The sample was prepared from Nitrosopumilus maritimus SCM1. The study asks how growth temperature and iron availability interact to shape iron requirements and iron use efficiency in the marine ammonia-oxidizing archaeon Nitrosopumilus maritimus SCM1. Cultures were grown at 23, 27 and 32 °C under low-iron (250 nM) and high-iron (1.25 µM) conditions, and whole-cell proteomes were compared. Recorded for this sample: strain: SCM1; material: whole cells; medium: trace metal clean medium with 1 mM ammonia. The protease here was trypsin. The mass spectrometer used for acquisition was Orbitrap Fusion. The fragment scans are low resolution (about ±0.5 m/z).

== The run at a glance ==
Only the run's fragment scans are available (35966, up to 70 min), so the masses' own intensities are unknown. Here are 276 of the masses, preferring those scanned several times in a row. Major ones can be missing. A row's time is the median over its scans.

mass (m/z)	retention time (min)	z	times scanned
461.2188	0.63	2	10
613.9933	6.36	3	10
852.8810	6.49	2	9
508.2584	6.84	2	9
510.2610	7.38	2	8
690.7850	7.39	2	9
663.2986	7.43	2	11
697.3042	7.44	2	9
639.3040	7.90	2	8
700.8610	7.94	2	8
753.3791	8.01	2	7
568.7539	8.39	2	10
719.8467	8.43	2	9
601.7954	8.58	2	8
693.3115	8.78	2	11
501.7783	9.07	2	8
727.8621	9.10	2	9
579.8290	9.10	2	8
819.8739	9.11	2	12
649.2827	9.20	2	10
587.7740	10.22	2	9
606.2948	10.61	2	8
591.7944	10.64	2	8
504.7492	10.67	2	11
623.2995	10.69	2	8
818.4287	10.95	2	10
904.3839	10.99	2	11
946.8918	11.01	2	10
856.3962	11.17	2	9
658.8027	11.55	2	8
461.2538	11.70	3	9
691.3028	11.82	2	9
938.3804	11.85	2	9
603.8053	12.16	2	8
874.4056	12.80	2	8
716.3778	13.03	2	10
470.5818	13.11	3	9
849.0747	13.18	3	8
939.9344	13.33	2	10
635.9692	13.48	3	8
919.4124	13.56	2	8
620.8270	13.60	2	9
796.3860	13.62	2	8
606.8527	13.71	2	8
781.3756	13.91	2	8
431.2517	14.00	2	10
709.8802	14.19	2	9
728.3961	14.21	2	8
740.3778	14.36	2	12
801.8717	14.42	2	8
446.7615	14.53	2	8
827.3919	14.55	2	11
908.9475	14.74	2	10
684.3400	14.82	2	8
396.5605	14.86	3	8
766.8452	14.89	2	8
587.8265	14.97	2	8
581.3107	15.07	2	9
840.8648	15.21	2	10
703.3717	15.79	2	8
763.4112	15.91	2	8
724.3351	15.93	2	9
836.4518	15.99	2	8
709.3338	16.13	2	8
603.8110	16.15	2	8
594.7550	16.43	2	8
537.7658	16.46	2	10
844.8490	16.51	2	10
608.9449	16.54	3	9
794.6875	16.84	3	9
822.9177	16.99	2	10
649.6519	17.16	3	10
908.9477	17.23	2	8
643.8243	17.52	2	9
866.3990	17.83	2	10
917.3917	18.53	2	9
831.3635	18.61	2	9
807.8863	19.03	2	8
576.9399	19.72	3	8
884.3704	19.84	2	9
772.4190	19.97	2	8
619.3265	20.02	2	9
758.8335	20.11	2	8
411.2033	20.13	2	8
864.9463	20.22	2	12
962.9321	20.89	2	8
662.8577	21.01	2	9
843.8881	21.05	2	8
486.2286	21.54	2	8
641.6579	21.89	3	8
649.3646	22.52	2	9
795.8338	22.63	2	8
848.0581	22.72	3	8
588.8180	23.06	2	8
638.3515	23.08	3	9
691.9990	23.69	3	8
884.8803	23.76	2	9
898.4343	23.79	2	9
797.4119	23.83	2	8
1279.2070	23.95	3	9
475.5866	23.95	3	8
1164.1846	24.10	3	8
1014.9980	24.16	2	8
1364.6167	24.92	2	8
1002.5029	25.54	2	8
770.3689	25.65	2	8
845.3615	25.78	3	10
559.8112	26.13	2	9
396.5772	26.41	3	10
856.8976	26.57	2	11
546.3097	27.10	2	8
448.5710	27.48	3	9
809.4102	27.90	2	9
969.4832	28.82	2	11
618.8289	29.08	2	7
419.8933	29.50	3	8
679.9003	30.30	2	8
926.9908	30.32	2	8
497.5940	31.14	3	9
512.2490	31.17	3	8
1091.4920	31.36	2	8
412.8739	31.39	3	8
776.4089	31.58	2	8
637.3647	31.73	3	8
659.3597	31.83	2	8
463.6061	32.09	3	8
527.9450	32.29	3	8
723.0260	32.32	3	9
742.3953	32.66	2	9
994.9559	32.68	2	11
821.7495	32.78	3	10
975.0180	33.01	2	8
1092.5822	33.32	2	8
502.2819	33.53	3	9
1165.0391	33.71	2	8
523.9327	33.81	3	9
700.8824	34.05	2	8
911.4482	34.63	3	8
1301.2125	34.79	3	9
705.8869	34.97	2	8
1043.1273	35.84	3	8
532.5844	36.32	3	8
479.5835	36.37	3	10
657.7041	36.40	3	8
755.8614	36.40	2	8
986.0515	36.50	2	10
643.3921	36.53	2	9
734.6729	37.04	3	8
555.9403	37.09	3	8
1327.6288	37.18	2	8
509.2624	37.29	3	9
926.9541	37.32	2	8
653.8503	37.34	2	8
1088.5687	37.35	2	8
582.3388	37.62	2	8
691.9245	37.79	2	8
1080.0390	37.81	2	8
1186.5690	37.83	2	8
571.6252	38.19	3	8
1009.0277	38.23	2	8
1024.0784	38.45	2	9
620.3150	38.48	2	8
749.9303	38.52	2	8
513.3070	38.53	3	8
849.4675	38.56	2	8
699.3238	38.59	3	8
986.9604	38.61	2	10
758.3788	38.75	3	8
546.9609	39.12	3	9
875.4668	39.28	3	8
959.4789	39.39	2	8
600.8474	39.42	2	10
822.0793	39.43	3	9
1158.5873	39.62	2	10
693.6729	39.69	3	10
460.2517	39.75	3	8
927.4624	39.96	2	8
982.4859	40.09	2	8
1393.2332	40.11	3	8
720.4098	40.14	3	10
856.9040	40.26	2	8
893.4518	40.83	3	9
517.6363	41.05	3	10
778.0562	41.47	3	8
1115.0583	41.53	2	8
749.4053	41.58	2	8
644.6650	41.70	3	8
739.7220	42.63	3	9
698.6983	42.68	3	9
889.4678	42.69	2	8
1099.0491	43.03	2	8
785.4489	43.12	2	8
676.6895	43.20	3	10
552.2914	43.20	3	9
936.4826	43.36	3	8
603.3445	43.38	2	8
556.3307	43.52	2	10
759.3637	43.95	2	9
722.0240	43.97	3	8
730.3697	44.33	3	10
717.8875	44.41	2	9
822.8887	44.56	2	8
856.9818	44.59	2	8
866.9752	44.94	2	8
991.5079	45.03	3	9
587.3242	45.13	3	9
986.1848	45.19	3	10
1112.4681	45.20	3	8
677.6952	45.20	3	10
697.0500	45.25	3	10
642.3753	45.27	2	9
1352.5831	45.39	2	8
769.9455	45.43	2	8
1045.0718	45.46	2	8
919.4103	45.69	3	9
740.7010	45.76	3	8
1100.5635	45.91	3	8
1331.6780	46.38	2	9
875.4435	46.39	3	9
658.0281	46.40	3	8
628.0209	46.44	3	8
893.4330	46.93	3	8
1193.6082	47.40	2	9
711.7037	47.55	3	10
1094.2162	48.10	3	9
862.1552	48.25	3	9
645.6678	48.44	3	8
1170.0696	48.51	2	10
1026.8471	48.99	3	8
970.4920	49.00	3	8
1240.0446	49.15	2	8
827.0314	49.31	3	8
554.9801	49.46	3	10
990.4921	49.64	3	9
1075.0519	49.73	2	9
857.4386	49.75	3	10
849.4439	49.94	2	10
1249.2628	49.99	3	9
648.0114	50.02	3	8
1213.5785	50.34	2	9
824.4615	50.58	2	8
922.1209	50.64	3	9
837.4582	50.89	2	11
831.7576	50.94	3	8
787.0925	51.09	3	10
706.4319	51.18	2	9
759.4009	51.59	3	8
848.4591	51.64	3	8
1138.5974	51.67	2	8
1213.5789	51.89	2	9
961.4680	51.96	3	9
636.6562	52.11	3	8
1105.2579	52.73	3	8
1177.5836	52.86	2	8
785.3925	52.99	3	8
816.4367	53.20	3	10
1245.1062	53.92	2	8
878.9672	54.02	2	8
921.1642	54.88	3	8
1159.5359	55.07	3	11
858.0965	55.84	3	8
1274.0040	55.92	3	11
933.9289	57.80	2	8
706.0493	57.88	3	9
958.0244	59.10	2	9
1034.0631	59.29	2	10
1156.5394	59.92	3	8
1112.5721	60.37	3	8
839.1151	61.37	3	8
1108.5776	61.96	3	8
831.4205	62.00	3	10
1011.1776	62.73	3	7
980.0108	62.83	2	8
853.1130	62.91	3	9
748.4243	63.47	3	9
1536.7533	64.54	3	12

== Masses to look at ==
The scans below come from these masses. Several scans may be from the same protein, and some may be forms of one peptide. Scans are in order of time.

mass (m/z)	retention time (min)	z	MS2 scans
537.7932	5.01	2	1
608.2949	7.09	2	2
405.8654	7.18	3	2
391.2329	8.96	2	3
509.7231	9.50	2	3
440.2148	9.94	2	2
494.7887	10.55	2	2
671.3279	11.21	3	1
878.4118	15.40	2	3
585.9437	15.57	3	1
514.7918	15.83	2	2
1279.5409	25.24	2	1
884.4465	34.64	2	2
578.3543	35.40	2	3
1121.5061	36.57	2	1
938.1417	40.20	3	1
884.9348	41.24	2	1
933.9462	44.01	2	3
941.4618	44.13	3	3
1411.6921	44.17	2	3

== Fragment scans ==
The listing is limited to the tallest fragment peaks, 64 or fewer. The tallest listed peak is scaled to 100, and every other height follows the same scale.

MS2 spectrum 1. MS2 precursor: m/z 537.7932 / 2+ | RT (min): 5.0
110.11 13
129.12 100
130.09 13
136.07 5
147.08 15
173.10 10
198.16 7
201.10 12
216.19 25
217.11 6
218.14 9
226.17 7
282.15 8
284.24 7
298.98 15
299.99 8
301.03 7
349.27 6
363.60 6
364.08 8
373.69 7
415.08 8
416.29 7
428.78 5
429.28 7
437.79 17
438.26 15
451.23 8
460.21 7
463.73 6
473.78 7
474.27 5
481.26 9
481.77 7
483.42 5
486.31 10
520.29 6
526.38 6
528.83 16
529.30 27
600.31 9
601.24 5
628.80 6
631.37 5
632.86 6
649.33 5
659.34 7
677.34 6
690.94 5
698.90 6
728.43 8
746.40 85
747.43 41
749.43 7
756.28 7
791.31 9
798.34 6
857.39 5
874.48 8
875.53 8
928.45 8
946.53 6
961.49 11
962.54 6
Potential peptides:
* LSKPYHMAK (99%)
Explained peaks: 110.11: H immonium, 129.12: y1-18, 136.07: Y immonium, 147.08: y1, 173.10: a2, 201.10: b2, 218.14: y2, 349.27: y3, 373.69: y6^2+, 437.79: y7^2+, 481.26: y8^2+, 486.31: y4, 528.83: p-18^2+, 649.33: y5, 746.40: y6, 747.43: y6 13C, 874.48: y7, 928.45: b8, 961.49: y8, 962.54: y8 13C

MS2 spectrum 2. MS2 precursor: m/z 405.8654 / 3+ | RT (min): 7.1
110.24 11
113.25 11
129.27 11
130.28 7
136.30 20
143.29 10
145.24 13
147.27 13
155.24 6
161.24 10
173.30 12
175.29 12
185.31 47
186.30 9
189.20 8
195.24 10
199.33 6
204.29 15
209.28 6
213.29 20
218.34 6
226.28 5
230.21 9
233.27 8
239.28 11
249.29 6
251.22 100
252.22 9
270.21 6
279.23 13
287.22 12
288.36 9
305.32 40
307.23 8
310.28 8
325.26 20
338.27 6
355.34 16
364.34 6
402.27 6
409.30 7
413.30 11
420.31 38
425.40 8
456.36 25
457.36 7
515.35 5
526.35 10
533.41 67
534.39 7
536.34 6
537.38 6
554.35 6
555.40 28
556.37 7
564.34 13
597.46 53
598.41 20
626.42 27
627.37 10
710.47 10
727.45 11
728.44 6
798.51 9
Potential peptides:
* DNGMATAVTHAK (99%)
Explained peaks: 110.24: H immonium, 147.27: y1, 218.34: y2, 230.21: b2, 270.21: b3-17, 287.22: b3, 338.27: y3-17, 355.34: y3, 364.34: y7^2+, 456.36: y4, 457.36: y4 13C, 526.35: b11-18^2+, 537.38: y5-18, 555.40: y5, 556.37: y5 13C, 626.42: y6, 627.37: y6 13C, 710.47: y7-17, 727.45: y7, 728.44: y7 13C, 798.51: y8

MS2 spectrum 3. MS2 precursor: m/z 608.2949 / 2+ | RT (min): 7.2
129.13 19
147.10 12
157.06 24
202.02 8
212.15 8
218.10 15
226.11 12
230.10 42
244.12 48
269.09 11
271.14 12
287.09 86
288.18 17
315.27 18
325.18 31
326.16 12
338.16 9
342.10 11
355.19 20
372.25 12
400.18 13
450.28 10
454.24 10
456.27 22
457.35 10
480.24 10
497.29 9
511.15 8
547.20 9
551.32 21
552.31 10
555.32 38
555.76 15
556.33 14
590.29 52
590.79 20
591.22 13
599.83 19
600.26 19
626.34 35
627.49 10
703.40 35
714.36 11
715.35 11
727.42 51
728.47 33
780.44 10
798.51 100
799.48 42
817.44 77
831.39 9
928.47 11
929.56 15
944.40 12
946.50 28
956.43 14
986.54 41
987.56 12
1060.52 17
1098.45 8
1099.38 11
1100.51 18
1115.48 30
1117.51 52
The same neutral mass as scan 2, in a different charge state and at about the same time. The peaks in common include that scan's y1, y2, y3, y4, y5, y6, y7 and y8.
Potential peptides:
* DNGMATAVTHAK (99%)
Explained peaks: 129.13: y1-18, 147.10: y1, 202.02: a2, 212.15: b2-18, 218.10: y2, 230.10: b2, 269.09: b3-18, 287.09: b3, 338.16: y3-17, 355.19: y3, 400.18: b4-18, 456.27: y4, 555.32: y5, 590.29: b6, 626.34: y6, 627.49: y6 13C, 727.42: y7, 780.44: y8-18, 798.51: y8, 799.48: y8 13C, 929.56: y9, 986.54: y10, 987.56: y10 13C, 1100.51: y11

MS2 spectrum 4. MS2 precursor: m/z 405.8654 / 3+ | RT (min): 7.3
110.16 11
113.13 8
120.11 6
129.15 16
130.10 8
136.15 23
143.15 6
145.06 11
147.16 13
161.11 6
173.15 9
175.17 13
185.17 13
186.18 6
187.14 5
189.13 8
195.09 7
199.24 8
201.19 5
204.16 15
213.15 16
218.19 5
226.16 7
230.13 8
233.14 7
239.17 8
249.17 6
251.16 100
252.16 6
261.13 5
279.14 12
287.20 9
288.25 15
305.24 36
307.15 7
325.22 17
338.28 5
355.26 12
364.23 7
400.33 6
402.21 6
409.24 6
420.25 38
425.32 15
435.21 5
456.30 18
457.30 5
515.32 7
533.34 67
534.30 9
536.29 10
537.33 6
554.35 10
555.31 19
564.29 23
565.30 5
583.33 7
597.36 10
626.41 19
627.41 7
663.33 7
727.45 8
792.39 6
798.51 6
The same precursor as scan 2 and at about the same time. The peaks in common include scan 2's y2, y3, y4, y5, y6, y7, y7^2+ and y8.
Potential peptides:
* DNGMATAVTHAK (99%)
Explained peaks: 110.16: H immonium, 129.15: y1-18, 147.16: y1, 201.19: y2-17, 213.15: b2-17, 218.19: y2, 230.13: b2, 287.20: b3, 355.26: y3, 364.23: y7^2+, 456.30: y4, 457.30: y4 13C, 555.31: y5, 626.41: y6, 627.41: y6 13C, 727.45: y7, 798.51: y8

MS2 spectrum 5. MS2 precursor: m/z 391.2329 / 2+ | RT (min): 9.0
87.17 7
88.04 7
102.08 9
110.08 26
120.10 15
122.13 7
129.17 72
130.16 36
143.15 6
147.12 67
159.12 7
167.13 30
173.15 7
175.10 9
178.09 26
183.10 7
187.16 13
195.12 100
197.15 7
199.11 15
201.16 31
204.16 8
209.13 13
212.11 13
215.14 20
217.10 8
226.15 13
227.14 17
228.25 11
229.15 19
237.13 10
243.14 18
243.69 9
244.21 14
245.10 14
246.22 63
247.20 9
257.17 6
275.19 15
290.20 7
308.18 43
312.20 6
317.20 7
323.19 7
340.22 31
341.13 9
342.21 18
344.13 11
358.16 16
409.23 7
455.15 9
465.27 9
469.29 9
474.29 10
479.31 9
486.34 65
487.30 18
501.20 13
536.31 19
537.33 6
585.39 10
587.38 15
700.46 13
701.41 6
Potential peptides:
* GHLLDVK (99%)
Explained peaks: 110.08: H immonium, 129.17: y1-18, 147.12: y1, 167.13: a2, 195.12: b2, 246.22: y2, 290.20: b3-18, 308.18: b3, 474.29: y4, 536.31: b5, 537.33: b5 13C, 587.38: y5

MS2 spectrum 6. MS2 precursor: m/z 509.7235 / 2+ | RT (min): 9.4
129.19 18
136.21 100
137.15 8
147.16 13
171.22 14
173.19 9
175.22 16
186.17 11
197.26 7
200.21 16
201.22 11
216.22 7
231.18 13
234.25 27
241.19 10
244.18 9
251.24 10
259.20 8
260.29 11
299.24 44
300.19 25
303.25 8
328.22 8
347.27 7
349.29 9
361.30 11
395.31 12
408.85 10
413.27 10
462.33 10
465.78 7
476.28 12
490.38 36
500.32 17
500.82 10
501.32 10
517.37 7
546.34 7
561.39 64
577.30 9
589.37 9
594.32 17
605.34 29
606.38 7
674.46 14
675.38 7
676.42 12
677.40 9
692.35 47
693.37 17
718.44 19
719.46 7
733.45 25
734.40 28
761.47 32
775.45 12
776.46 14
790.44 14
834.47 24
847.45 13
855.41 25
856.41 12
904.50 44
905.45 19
Potential peptides:
* YYDDLDSK (99%)
Explained peaks: 129.19: y1-18, 147.16: y1, 216.22: y2-18, 234.25: y2, 299.24: a2, 349.29: y3, 462.33: y4, 500.82: p-18^2+, 577.30: y5, 692.35: y6, 693.37: y6 13C, 855.41: y7, 856.41: y7 13C

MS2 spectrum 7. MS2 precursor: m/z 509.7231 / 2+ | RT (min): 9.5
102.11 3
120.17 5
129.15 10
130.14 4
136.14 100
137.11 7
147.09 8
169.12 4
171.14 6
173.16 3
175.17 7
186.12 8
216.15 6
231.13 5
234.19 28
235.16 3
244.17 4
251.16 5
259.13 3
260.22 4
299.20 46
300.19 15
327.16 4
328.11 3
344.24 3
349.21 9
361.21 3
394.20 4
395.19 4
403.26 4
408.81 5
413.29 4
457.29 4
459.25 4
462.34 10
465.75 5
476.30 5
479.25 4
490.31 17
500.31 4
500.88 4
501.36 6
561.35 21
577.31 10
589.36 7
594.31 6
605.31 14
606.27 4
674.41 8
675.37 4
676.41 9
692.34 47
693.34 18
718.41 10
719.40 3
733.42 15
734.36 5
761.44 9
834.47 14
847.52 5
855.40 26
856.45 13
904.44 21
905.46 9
Same precursor as scan 6 and at about the same time. Recurring here: scan 6's y1, y2, y3, y4, y5, y6 and y7.
Potential peptides:
* YYDDLDSK (99%)
Explained peaks: 129.15: y1-18, 147.09: y1, 216.15: y2-18, 234.19: y2, 299.20: a2, 327.16: b2, 349.21: y3, 462.34: y4, 577.31: y5, 674.41: y6-18, 692.34: y6, 693.34: y6 13C, 855.40: y7, 856.45: y7 13C

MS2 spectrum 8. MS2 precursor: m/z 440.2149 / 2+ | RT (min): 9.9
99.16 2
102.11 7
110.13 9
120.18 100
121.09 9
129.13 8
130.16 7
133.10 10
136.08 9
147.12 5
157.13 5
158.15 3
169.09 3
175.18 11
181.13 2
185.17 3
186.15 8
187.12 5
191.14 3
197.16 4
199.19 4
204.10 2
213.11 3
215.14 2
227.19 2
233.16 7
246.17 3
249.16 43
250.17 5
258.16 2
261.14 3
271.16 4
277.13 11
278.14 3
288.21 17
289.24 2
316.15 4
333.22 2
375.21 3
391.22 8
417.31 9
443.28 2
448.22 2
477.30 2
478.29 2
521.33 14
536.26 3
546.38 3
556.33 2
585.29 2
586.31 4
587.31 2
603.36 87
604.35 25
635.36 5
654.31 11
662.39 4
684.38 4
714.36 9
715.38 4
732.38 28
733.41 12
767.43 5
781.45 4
Potential peptides:
* FEGEELR (99%)
Explained peaks: 157.13: y1-18, 175.18: y1, 249.16: a2, 271.16: y2-17, 277.13: b2, 288.21: y2, 316.15: b3-18, 417.31: y3, 546.38: y4, 585.29: y5-18, 586.31: y5-17, 603.36: y5, 604.35: y5 13C, 714.36: y6-18, 732.38: y6, 733.41: y6 13C

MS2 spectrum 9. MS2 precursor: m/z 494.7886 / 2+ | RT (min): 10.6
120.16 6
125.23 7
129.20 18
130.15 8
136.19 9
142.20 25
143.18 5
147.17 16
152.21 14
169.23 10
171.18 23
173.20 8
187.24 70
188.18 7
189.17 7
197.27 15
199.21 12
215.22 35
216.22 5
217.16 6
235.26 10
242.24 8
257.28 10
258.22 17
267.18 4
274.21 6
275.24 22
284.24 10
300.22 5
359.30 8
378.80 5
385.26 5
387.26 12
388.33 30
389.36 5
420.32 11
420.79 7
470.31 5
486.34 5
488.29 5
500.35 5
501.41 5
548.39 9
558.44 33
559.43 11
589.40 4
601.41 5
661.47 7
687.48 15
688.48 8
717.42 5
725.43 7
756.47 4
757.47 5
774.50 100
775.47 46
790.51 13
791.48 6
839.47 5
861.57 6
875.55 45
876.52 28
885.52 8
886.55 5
Potential peptides:
* LTSEGIIQK (99%)
Explained peaks: 129.20: y1-18, 147.17: y1, 187.24: a2, 197.27: b2-18, 215.22: b2, 257.28: y2-18, 258.22: y2-17, 274.21: a3, 275.24: y2, 284.24: b3-18, 388.33: y3, 389.36: y3 13C, 470.31: b5-18, 488.29: b5, 501.41: y4, 558.44: y5, 559.43: y5 13C, 601.41: b6, 687.48: y6, 688.48: y6 13C, 756.47: y7-18, 757.47: y7-17, 774.50: y7, 775.47: y7 13C, 875.55: y8, 876.52: y8 13C

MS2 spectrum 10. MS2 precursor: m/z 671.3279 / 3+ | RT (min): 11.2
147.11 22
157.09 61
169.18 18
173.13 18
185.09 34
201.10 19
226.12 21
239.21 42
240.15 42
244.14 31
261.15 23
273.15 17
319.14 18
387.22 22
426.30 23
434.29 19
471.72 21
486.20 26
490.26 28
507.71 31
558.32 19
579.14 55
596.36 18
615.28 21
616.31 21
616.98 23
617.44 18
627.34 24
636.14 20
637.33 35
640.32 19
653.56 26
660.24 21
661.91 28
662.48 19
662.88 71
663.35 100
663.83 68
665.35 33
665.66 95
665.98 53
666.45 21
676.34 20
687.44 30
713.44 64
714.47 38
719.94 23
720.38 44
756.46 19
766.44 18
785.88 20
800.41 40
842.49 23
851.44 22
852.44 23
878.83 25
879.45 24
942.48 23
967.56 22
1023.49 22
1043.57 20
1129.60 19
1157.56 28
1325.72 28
Potential peptides:
* QKDAMLPVDYHNNPQNK (99%)
Explained peaks: 147.11: y1, 239.21: b2-18, 261.15: y2, 426.30: b4-17 or y7^2+, 486.20: y4, 507.71: y8^2+, 615.28: y10^2+, 663.35: y11^2+, 665.66: p-18^3+, 687.44: b6, 719.94: y12^2+, 756.46: a7, 766.44: b7-18, 785.88: y13^2+, 851.44: y7, 878.83: y15^2+, 942.48: y16^2+, 1129.60: y9, 1325.72: y11

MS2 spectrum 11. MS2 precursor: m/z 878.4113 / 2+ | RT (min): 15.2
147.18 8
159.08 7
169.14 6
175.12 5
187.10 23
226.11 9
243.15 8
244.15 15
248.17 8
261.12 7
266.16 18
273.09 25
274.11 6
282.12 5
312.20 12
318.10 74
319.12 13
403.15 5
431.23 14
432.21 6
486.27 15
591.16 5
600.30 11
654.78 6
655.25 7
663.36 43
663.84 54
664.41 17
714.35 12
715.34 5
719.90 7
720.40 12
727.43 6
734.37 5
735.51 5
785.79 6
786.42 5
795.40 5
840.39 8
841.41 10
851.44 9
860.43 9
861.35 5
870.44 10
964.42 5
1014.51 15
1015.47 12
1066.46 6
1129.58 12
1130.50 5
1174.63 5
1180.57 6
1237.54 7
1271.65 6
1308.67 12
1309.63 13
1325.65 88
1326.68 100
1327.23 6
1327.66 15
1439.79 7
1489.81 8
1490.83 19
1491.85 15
Against scan 10, the neutral mass is about 256.15 Da lighter. Shared peaks include scan 10's y1, y2, y4, y7, y9, y11, y11^2+ and y12^2+. Moved by the same mass: scan 10's b6 to 431.23 (b4 here).
Potential peptides:
* DAMLPVDYHNNPQNK (99%)
Explained peaks: 147.18: y1, 159.08: a2, 169.14: b2-18, 187.10: b2, 243.15: y2-18, 244.15: y2-17, 261.12: y2, 318.10: b3, 403.15: a4, 431.23: b4, 432.21: b4 13C, 486.27: y4, 600.30: y5, 663.36: y11^2+, 714.35: y6, 715.34: y6 13C, 719.90: y12^2+, 851.44: y7, 1014.51: y8, 1015.47: y8 13C, 1129.58: y9, 1130.50: y9 13C, 1308.67: y11-17, 1325.65: y11

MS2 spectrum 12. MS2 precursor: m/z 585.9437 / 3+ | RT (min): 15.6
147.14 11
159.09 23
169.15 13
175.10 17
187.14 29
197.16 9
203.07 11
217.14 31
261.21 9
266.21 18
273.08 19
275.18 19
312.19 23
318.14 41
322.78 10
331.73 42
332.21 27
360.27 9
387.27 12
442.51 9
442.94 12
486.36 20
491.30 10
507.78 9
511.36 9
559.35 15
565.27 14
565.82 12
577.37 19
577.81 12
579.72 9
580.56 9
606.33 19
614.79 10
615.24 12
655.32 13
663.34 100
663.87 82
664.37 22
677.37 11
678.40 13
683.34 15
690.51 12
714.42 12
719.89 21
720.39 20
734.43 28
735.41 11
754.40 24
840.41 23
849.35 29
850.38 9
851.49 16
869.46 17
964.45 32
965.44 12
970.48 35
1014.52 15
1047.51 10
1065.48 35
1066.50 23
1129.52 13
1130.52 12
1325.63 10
Same neutral mass as scan 11, at another charge and at about the same time. Recurring here: that scan's y4, y6, y7, y8, y9, y11, y11^2+ and y12^2+.
Potential peptides:
* DAMLPVDYHNNPQNK (99%)
Explained peaks: 147.14: y1, 159.09: a2, 169.15: b2-18, 187.14: b2, 261.21: y2, 318.14: b3, 442.94: y11^3+, 486.36: y4, 507.78: y8^2+, 565.27: y9^2+, 615.24: y10^2+, 663.34: y11^2+, 714.42: y6, 719.89: y12^2+, 851.49: y7, 1014.52: y8, 1129.52: y9, 1325.63: y11

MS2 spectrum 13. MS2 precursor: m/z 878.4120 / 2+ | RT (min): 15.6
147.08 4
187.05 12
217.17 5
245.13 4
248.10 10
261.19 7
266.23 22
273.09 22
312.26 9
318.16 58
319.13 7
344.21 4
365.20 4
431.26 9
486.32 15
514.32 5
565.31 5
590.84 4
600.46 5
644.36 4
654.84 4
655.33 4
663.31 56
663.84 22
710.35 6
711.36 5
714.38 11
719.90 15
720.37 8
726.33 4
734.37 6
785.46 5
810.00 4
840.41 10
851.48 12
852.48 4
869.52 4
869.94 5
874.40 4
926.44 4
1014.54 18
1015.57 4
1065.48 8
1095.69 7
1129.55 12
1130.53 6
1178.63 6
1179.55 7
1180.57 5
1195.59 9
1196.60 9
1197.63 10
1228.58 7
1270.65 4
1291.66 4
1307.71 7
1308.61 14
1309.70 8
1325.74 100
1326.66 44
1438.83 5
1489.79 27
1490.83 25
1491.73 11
The same neutral mass as scan 12, in a different charge state and at about the same time. Recurring here: scan 12's y6, y7, y8, y9, y9^2+, y11, y11^2+ and y12^2+.
Potential peptides:
* DAMLPVDYHNNPQNK (99%)
Explained peaks: 147.08: y1, 187.05: b2, 261.19: y2, 318.16: b3, 431.26: b4, 486.32: y4, 565.31: y9^2+, 600.46: y5, 663.31: y11^2+, 714.38: y6, 719.90: y12^2+, 785.46: y13^2+, 851.48: y7, 852.48: y7 13C, 869.52: p-18^2+, 1014.54: y8, 1015.57: y8 13C, 1129.55: y9, 1130.53: y9 13C, 1228.58: y10, 1270.65: b11, 1307.71: y11-18, 1308.61: y11-17, 1309.70: y11-17 13C, 1325.74: y11, 1326.66: y11 13C, 1438.83: y12

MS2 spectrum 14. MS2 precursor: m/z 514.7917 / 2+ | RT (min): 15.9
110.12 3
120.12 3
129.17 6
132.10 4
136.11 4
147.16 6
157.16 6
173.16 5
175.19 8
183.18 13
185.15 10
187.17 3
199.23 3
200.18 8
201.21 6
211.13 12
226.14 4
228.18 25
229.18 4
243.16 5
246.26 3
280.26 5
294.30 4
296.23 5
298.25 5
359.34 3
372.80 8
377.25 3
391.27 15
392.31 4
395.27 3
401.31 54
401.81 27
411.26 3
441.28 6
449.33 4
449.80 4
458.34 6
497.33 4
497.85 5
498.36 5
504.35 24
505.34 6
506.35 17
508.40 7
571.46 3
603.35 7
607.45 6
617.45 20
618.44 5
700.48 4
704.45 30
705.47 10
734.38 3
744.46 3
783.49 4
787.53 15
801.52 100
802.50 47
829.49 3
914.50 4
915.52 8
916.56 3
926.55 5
Potential peptides:
* INPSIISER (99%)
Explained peaks: 157.16: y1-18, 175.19: y1, 200.18: a2, 211.13: b2-17, 228.18: b2, 391.27: y3, 392.31: y3 13C, 395.27: b4-17, 401.31: y7^2+, 458.34: y8^2+, 497.33: a5, 504.35: y4, 505.34: y4 13C, 508.40: b5-17, 617.45: y5, 618.44: y5 13C, 704.45: y6, 705.47: y6 13C, 783.49: y7-18, 801.52: y7, 802.50: y7 13C, 915.52: y8, 916.56: y8 13C

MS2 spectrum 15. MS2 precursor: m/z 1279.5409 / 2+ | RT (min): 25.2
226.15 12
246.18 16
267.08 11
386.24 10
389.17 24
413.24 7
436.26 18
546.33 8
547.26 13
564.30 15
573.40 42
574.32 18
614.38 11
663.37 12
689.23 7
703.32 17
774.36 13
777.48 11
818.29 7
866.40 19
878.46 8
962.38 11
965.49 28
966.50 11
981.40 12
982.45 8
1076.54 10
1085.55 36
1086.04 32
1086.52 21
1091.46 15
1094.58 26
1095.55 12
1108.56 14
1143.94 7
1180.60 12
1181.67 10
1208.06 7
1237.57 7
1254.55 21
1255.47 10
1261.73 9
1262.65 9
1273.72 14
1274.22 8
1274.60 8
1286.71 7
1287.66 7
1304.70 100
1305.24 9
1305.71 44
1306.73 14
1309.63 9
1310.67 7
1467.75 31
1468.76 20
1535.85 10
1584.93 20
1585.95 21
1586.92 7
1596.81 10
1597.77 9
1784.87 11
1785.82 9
Potential peptides:
* C(+57.02)IDPQC(+57.02)GMEYPIESTNVQC(+57.02)EK (99%)
Explained peaks: 246.18: a2, 389.17: b3, 436.26: y3, 546.33: y4-18, 547.26: y4-17, 564.30: y4, 614.38: b5, 663.37: y5, 774.36: b6, 777.48: y6, 878.46: y7, 962.38: b8, 965.49: y8, 966.50: y8 13C, 1076.54: y9-18 or y18-18^2+, 1085.55: y18^2+, 1091.46: b9, 1094.58: y9, 1095.55: y9 13C, 1237.57: b10-17, 1254.55: b10, 1255.47: b10 13C, 1286.71: y11-18, 1287.66: y11-17, 1304.70: y11, 1467.75: y12, 1468.76: y12 13C, 1596.81: y13, 1597.77: y13 13C, 1784.87: y15, 1785.82: y15 13C

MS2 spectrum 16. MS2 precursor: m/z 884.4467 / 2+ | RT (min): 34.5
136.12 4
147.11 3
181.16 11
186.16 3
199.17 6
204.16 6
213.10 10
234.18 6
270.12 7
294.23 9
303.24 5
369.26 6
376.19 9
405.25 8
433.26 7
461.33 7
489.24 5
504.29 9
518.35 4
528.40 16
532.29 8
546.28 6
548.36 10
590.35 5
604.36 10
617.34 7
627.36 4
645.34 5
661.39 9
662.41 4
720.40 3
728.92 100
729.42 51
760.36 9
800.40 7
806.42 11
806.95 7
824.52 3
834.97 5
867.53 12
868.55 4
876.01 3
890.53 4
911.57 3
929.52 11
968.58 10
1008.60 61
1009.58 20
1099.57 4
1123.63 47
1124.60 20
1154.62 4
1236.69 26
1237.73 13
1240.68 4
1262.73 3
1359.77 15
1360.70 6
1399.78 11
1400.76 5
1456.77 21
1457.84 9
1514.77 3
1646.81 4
Potential peptides:
* VGPDYIDPSYLSNISK (99%)
Explained peaks: 136.12: Y immonium, 147.11: y1, 234.18: y2, 369.26: b4, 461.33: y4, 504.29: a5, 532.29: b5, 548.36: y5, 617.34: a6, 627.36: b6-18, 645.34: b6, 661.39: y6, 662.41: y6 13C, 760.36: b7, 806.42: y14^2+ or y7-18, 824.52: y7, 834.97: y15^2+, 911.57: y8, 1008.60: y9, 1009.58: y9 13C, 1123.63: y10, 1124.60: y10 13C, 1236.69: y11, 1237.73: y11 13C, 1399.78: y12, 1400.76: y12 13C, 1514.77: y13

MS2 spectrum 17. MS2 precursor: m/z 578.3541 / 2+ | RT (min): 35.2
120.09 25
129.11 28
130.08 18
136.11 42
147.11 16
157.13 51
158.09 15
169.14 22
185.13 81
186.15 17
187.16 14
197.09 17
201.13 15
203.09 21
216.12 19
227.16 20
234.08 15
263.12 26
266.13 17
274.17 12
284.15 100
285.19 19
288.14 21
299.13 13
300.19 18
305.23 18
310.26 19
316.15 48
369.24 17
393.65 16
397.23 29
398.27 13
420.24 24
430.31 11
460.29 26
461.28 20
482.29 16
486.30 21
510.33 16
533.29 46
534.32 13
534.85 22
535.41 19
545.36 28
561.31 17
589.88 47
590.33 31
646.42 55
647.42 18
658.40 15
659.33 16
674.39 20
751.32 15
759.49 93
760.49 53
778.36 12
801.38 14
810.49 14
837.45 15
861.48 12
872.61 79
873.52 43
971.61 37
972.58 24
Potential peptides:
* SPVILILDASK (99%)
Explained peaks: 129.11: y1-18, 147.11: y1, 157.13: a2, 185.13: b2, 216.12: y2-18, 234.08: y2, 266.13: b3-18, 284.15: b3, 288.14: y3-17, 305.23: y3, 369.24: a4, 397.23: b4, 420.24: y4, 486.30: y9^2+, 510.33: b5, 533.29: y5, 534.32: y5 13C, 534.85: y10^2+, 646.42: y6, 647.42: y6 13C, 759.49: y7, 760.49: y7 13C, 872.61: y8, 873.52: y8 13C, 971.61: y9, 972.58: y9 13C

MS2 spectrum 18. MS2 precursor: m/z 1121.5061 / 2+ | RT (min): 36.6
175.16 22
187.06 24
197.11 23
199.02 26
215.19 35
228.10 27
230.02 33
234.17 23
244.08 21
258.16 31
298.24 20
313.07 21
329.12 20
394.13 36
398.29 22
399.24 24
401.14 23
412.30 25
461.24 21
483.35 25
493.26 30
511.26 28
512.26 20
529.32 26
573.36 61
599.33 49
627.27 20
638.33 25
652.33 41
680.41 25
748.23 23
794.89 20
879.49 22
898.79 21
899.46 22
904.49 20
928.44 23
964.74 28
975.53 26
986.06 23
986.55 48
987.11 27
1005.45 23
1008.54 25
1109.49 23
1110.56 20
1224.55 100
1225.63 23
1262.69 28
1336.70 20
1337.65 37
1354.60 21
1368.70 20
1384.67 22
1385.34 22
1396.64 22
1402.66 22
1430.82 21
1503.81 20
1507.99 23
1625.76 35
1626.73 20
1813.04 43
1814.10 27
Potential peptides:
* ELLNFC(+57.02)QIDTENIEEC(+57.02)SK (99%)
Explained peaks: 215.19: a2, 234.17: y2, 394.13: y3, 599.33: b5-18, 652.33: y5, 879.49: y7, 1008.54: y8, 1109.49: y9, 1110.56: y9 13C, 1224.55: y10, 1225.63: y10 13C, 1337.65: y11, 1625.76: y13, 1626.73: y13 13C

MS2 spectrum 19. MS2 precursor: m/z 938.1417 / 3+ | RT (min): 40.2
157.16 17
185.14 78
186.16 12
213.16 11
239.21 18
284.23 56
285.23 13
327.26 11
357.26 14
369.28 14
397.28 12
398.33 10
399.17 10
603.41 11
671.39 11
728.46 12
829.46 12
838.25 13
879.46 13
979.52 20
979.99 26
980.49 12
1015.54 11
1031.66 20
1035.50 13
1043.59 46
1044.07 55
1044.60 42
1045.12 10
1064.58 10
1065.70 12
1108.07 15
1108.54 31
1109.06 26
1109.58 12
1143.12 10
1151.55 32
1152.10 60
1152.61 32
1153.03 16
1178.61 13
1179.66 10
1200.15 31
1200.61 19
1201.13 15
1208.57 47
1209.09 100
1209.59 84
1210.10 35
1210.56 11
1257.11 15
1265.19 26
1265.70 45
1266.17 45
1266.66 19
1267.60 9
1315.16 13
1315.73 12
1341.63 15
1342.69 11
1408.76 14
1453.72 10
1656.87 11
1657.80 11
Potential peptides:
* IAVINSEGASTLSDLYNGKFEGEELR (99%)
Explained peaks: 157.16: a2 or y1-18, 185.14: b2, 284.23: b3, 369.28: a4, 397.28: b4, 603.41: y5, 879.46: y7, 979.52: y17^2+, 1043.59: b11 or y19^2+, 1064.58: y9, 1108.07: y20^2+, 1151.55: y21^2+, 1178.61: y10, 1179.66: y10 13C, 1208.57: y22^2+, 1265.19: y23^2+, 1341.63: y11, 1342.69: y11 13C, 1453.72: b15-18, 1656.87: y14, 1657.80: y14 13C

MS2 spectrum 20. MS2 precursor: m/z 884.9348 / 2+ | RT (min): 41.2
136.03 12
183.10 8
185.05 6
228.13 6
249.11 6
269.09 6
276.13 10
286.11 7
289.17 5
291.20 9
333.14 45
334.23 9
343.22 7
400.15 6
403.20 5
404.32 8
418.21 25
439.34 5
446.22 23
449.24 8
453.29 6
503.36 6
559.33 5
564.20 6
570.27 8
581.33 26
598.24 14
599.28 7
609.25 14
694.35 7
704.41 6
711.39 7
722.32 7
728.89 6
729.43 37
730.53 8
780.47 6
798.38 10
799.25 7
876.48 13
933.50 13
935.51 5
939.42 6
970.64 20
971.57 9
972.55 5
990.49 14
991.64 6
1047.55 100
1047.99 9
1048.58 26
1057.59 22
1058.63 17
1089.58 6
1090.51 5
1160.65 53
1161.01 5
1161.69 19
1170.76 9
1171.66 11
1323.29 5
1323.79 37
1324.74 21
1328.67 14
Potential peptides:
* C(+57.02)DGLYIGGGFPEVLGSK (99%)
Explained peaks: 136.03: Y immonium, 276.13: b2, 291.20: y3, 333.14: b3, 404.32: y4, 418.21: a4, 446.22: b4, 503.36: y5, 609.25: b5, 694.35: a6, 704.41: b6-18, 711.39: y7-18, 722.32: b6, 729.43: y7, 730.53: y7 13C, 876.48: y8, 933.50: y9, 990.49: y10, 991.64: y10 13C, 1047.55: y11, 1160.65: y12, 1323.79: y13, 1324.74: y13 13C

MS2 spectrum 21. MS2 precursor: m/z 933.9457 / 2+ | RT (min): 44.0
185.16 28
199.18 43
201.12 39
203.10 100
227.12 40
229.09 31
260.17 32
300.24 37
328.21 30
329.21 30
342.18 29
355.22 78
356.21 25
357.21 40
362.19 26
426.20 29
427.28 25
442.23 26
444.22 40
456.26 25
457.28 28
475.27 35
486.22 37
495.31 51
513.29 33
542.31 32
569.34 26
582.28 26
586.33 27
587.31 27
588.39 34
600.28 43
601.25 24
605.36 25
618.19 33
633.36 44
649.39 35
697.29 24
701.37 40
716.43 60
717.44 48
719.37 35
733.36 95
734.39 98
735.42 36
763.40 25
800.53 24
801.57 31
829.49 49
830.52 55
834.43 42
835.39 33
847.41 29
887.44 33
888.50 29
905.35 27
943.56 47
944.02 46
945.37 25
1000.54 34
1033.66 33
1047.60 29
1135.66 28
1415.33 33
Potential peptides:
* LLQMFTLGETPSDGSSSP (99%)
Explained peaks: 185.16: y2-18, 199.18: a2, 203.10: y2, 227.12: b2, 355.22: b3, 356.21: b3 13C, 486.22: b4, 605.36: a5, 633.36: b5, 716.43: b6-18, 733.36: y8, 734.39: b6, 735.42: b6 13C, 829.49: b7-18, 834.43: y9, 847.41: b7, 887.44: b8-17, 945.37: y10-18, 1033.66: b9

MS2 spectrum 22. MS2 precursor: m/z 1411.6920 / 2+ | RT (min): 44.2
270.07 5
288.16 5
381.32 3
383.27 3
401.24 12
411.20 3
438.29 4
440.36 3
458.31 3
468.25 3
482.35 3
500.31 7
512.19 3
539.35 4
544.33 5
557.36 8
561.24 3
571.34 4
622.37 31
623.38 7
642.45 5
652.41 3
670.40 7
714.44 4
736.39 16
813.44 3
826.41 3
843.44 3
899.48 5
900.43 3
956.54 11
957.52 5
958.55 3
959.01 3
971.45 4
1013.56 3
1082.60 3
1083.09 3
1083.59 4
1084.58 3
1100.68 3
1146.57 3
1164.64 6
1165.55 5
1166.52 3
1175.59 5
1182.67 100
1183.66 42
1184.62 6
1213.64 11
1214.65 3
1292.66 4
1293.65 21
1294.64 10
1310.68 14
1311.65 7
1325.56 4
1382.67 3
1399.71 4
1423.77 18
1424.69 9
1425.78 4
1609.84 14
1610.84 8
Potential peptides:
* ASELVGISNDNLWLQPEGYNPSGSFK (99%)
Explained peaks: 270.07: b3-18, 288.16: b3, 381.32: y3, 383.27: b4-18, 401.24: b4, 438.29: y4, 482.35: b5-18, 500.31: b5, 539.35: b6-18, 557.36: b6, 622.37: y6, 623.38: y6 13C, 642.45: a7, 652.41: b7-18, 670.40: b7, 736.39: y7, 843.44: a9, 899.48: y8, 900.43: y8 13C, 956.54: y9, 957.52: y9 13C, 1082.60: b11-18, 1083.59: b11-17, 1084.58: b11-17 13C, 1100.68: b11, 1164.64: y11-18, 1182.67: y11, 1183.66: y11 13C, 1213.64: b12, 1214.65: b12 13C, 1292.66: y12-18, 1293.65: y12-17, 1294.64: y12-17 13C, 1310.68: y12, 1311.65: y12 13C, 1382.67: b13-17, 1399.71: b13, 1423.77: y13, 1424.69: y13 13C, 1609.84: y14, 1610.84: y14 13C

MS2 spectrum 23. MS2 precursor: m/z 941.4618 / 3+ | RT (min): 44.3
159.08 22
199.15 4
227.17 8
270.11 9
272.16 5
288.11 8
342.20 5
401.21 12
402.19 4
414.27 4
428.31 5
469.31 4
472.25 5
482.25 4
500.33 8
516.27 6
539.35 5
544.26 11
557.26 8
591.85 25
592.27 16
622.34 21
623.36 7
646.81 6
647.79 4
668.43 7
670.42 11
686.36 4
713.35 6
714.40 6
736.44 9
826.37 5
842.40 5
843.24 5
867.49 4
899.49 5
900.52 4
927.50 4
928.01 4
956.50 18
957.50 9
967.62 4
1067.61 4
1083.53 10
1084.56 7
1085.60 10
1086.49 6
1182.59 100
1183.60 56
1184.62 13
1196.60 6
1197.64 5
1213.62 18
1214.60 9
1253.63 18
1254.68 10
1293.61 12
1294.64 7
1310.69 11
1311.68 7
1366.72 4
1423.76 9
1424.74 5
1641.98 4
Same neutral mass as scan 22, at another charge and at about the same time. The peaks in common include that scan's b12, y6, y7, y8, y9, y11, y12 and y13.
Potential peptides:
* ASELVGISNDNLWLQPEGYNPSGSFK (99%)
Explained peaks: 270.11: b3-18, 288.11: b3, 401.21: b4, 402.19: b4 13C, 482.25: b5-18, 500.33: b5, 539.35: b6-18, 557.26: b6, 591.85: y11^2+, 622.34: y6, 623.36: y6 13C, 670.42: b7, 736.44: y7, 899.49: y8, 956.50: y9, 957.50: y9 13C, 967.62: y17-18^2+, 1067.61: y10-18, 1083.53: b11-17, 1084.56: b11-17 13C, 1085.60: y10, 1086.49: y10 13C, 1182.59: y11, 1183.60: y11 13C, 1196.60: b12-17, 1197.64: b12-17 13C, 1213.62: b12, 1214.60: b12 13C, 1293.61: y12-17, 1294.64: y12-17 13C, 1310.69: y12, 1311.68: y12 13C, 1423.76: y13, 1424.74: y13 13C

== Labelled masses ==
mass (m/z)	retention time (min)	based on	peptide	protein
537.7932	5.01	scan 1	LSKPYHMAK	Threonine synthase (A9A5L8)
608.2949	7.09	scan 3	DNGMATAVTHAK	Threonine synthase (A9A5L8)
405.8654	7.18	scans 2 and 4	DNGMATAVTHAK	Threonine synthase (A9A5L8)
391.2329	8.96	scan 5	GHLLDVK	Threonine synthase (A9A5L8)
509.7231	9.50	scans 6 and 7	YYDDLDSK	Threonine synthase (A9A5L8)
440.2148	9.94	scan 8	FEGEELR	Threonine synthase (A9A5L8)
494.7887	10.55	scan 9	LTSEGIIQK	Threonine synthase (A9A5L8)
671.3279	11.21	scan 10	QKDAMLPVDYHNNPQNK	Threonine synthase (A9A5L8)
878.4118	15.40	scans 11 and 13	DAMLPVDYHNNPQNK	Threonine synthase (A9A5L8)
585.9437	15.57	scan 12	DAMLPVDYHNNPQNK	Threonine synthase (A9A5L8)
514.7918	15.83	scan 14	INPSIISER	cbiA
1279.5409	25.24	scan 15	C(+57.02)IDPQC(+57.02)GMEYPIESTNVQC(+57.02)EK	Threonine synthase (A9A5L8)
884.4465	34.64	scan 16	VGPDYIDPSYLSNISK	cbiA
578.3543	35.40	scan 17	SPVILILDASK	cbiA
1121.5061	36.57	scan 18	ELLNFC(+57.02)QIDTENIEEC(+57.02)SK	Threonine synthase (A9A5L8)
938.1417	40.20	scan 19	IAVINSEGASTLSDLYNGKFEGEELR	Threonine synthase (A9A5L8)
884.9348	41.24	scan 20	C(+57.02)DGLYIGGGFPEVLGSK	cbiA
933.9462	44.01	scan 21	LLQMFTLGETPSDGSSSP	Uncharacterized protein (A9A5L5)
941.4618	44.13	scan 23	ASELVGISNDNLWLQPEGYNPSGSFK	Threonine synthase (A9A5L8)
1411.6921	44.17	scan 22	ASELVGISNDNLWLQPEGYNPSGSFK	Threonine synthase (A9A5L8)

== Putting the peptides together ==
- Scans 1, 2, 3, 4, 5, 6, 7, 8, 9, 10, 11, 12, 13, 15, 18, 19, 22 and 23: 12 peptides of Threonine synthase (Nmar_0833, A9A5L8). These scans cover residues 9-36, 70-87, 99-145, 287-312, 326-333, 402-410 and 422-438 of its 445 residues.
- Scans 14, 16, 17 and 20: 4 peptides of Cobyrinate a,c-diamide synthase (cbiA, A9A118). These scans cover residues 40-55, 114-124, 286-302 and 369-377 of its 450 residues.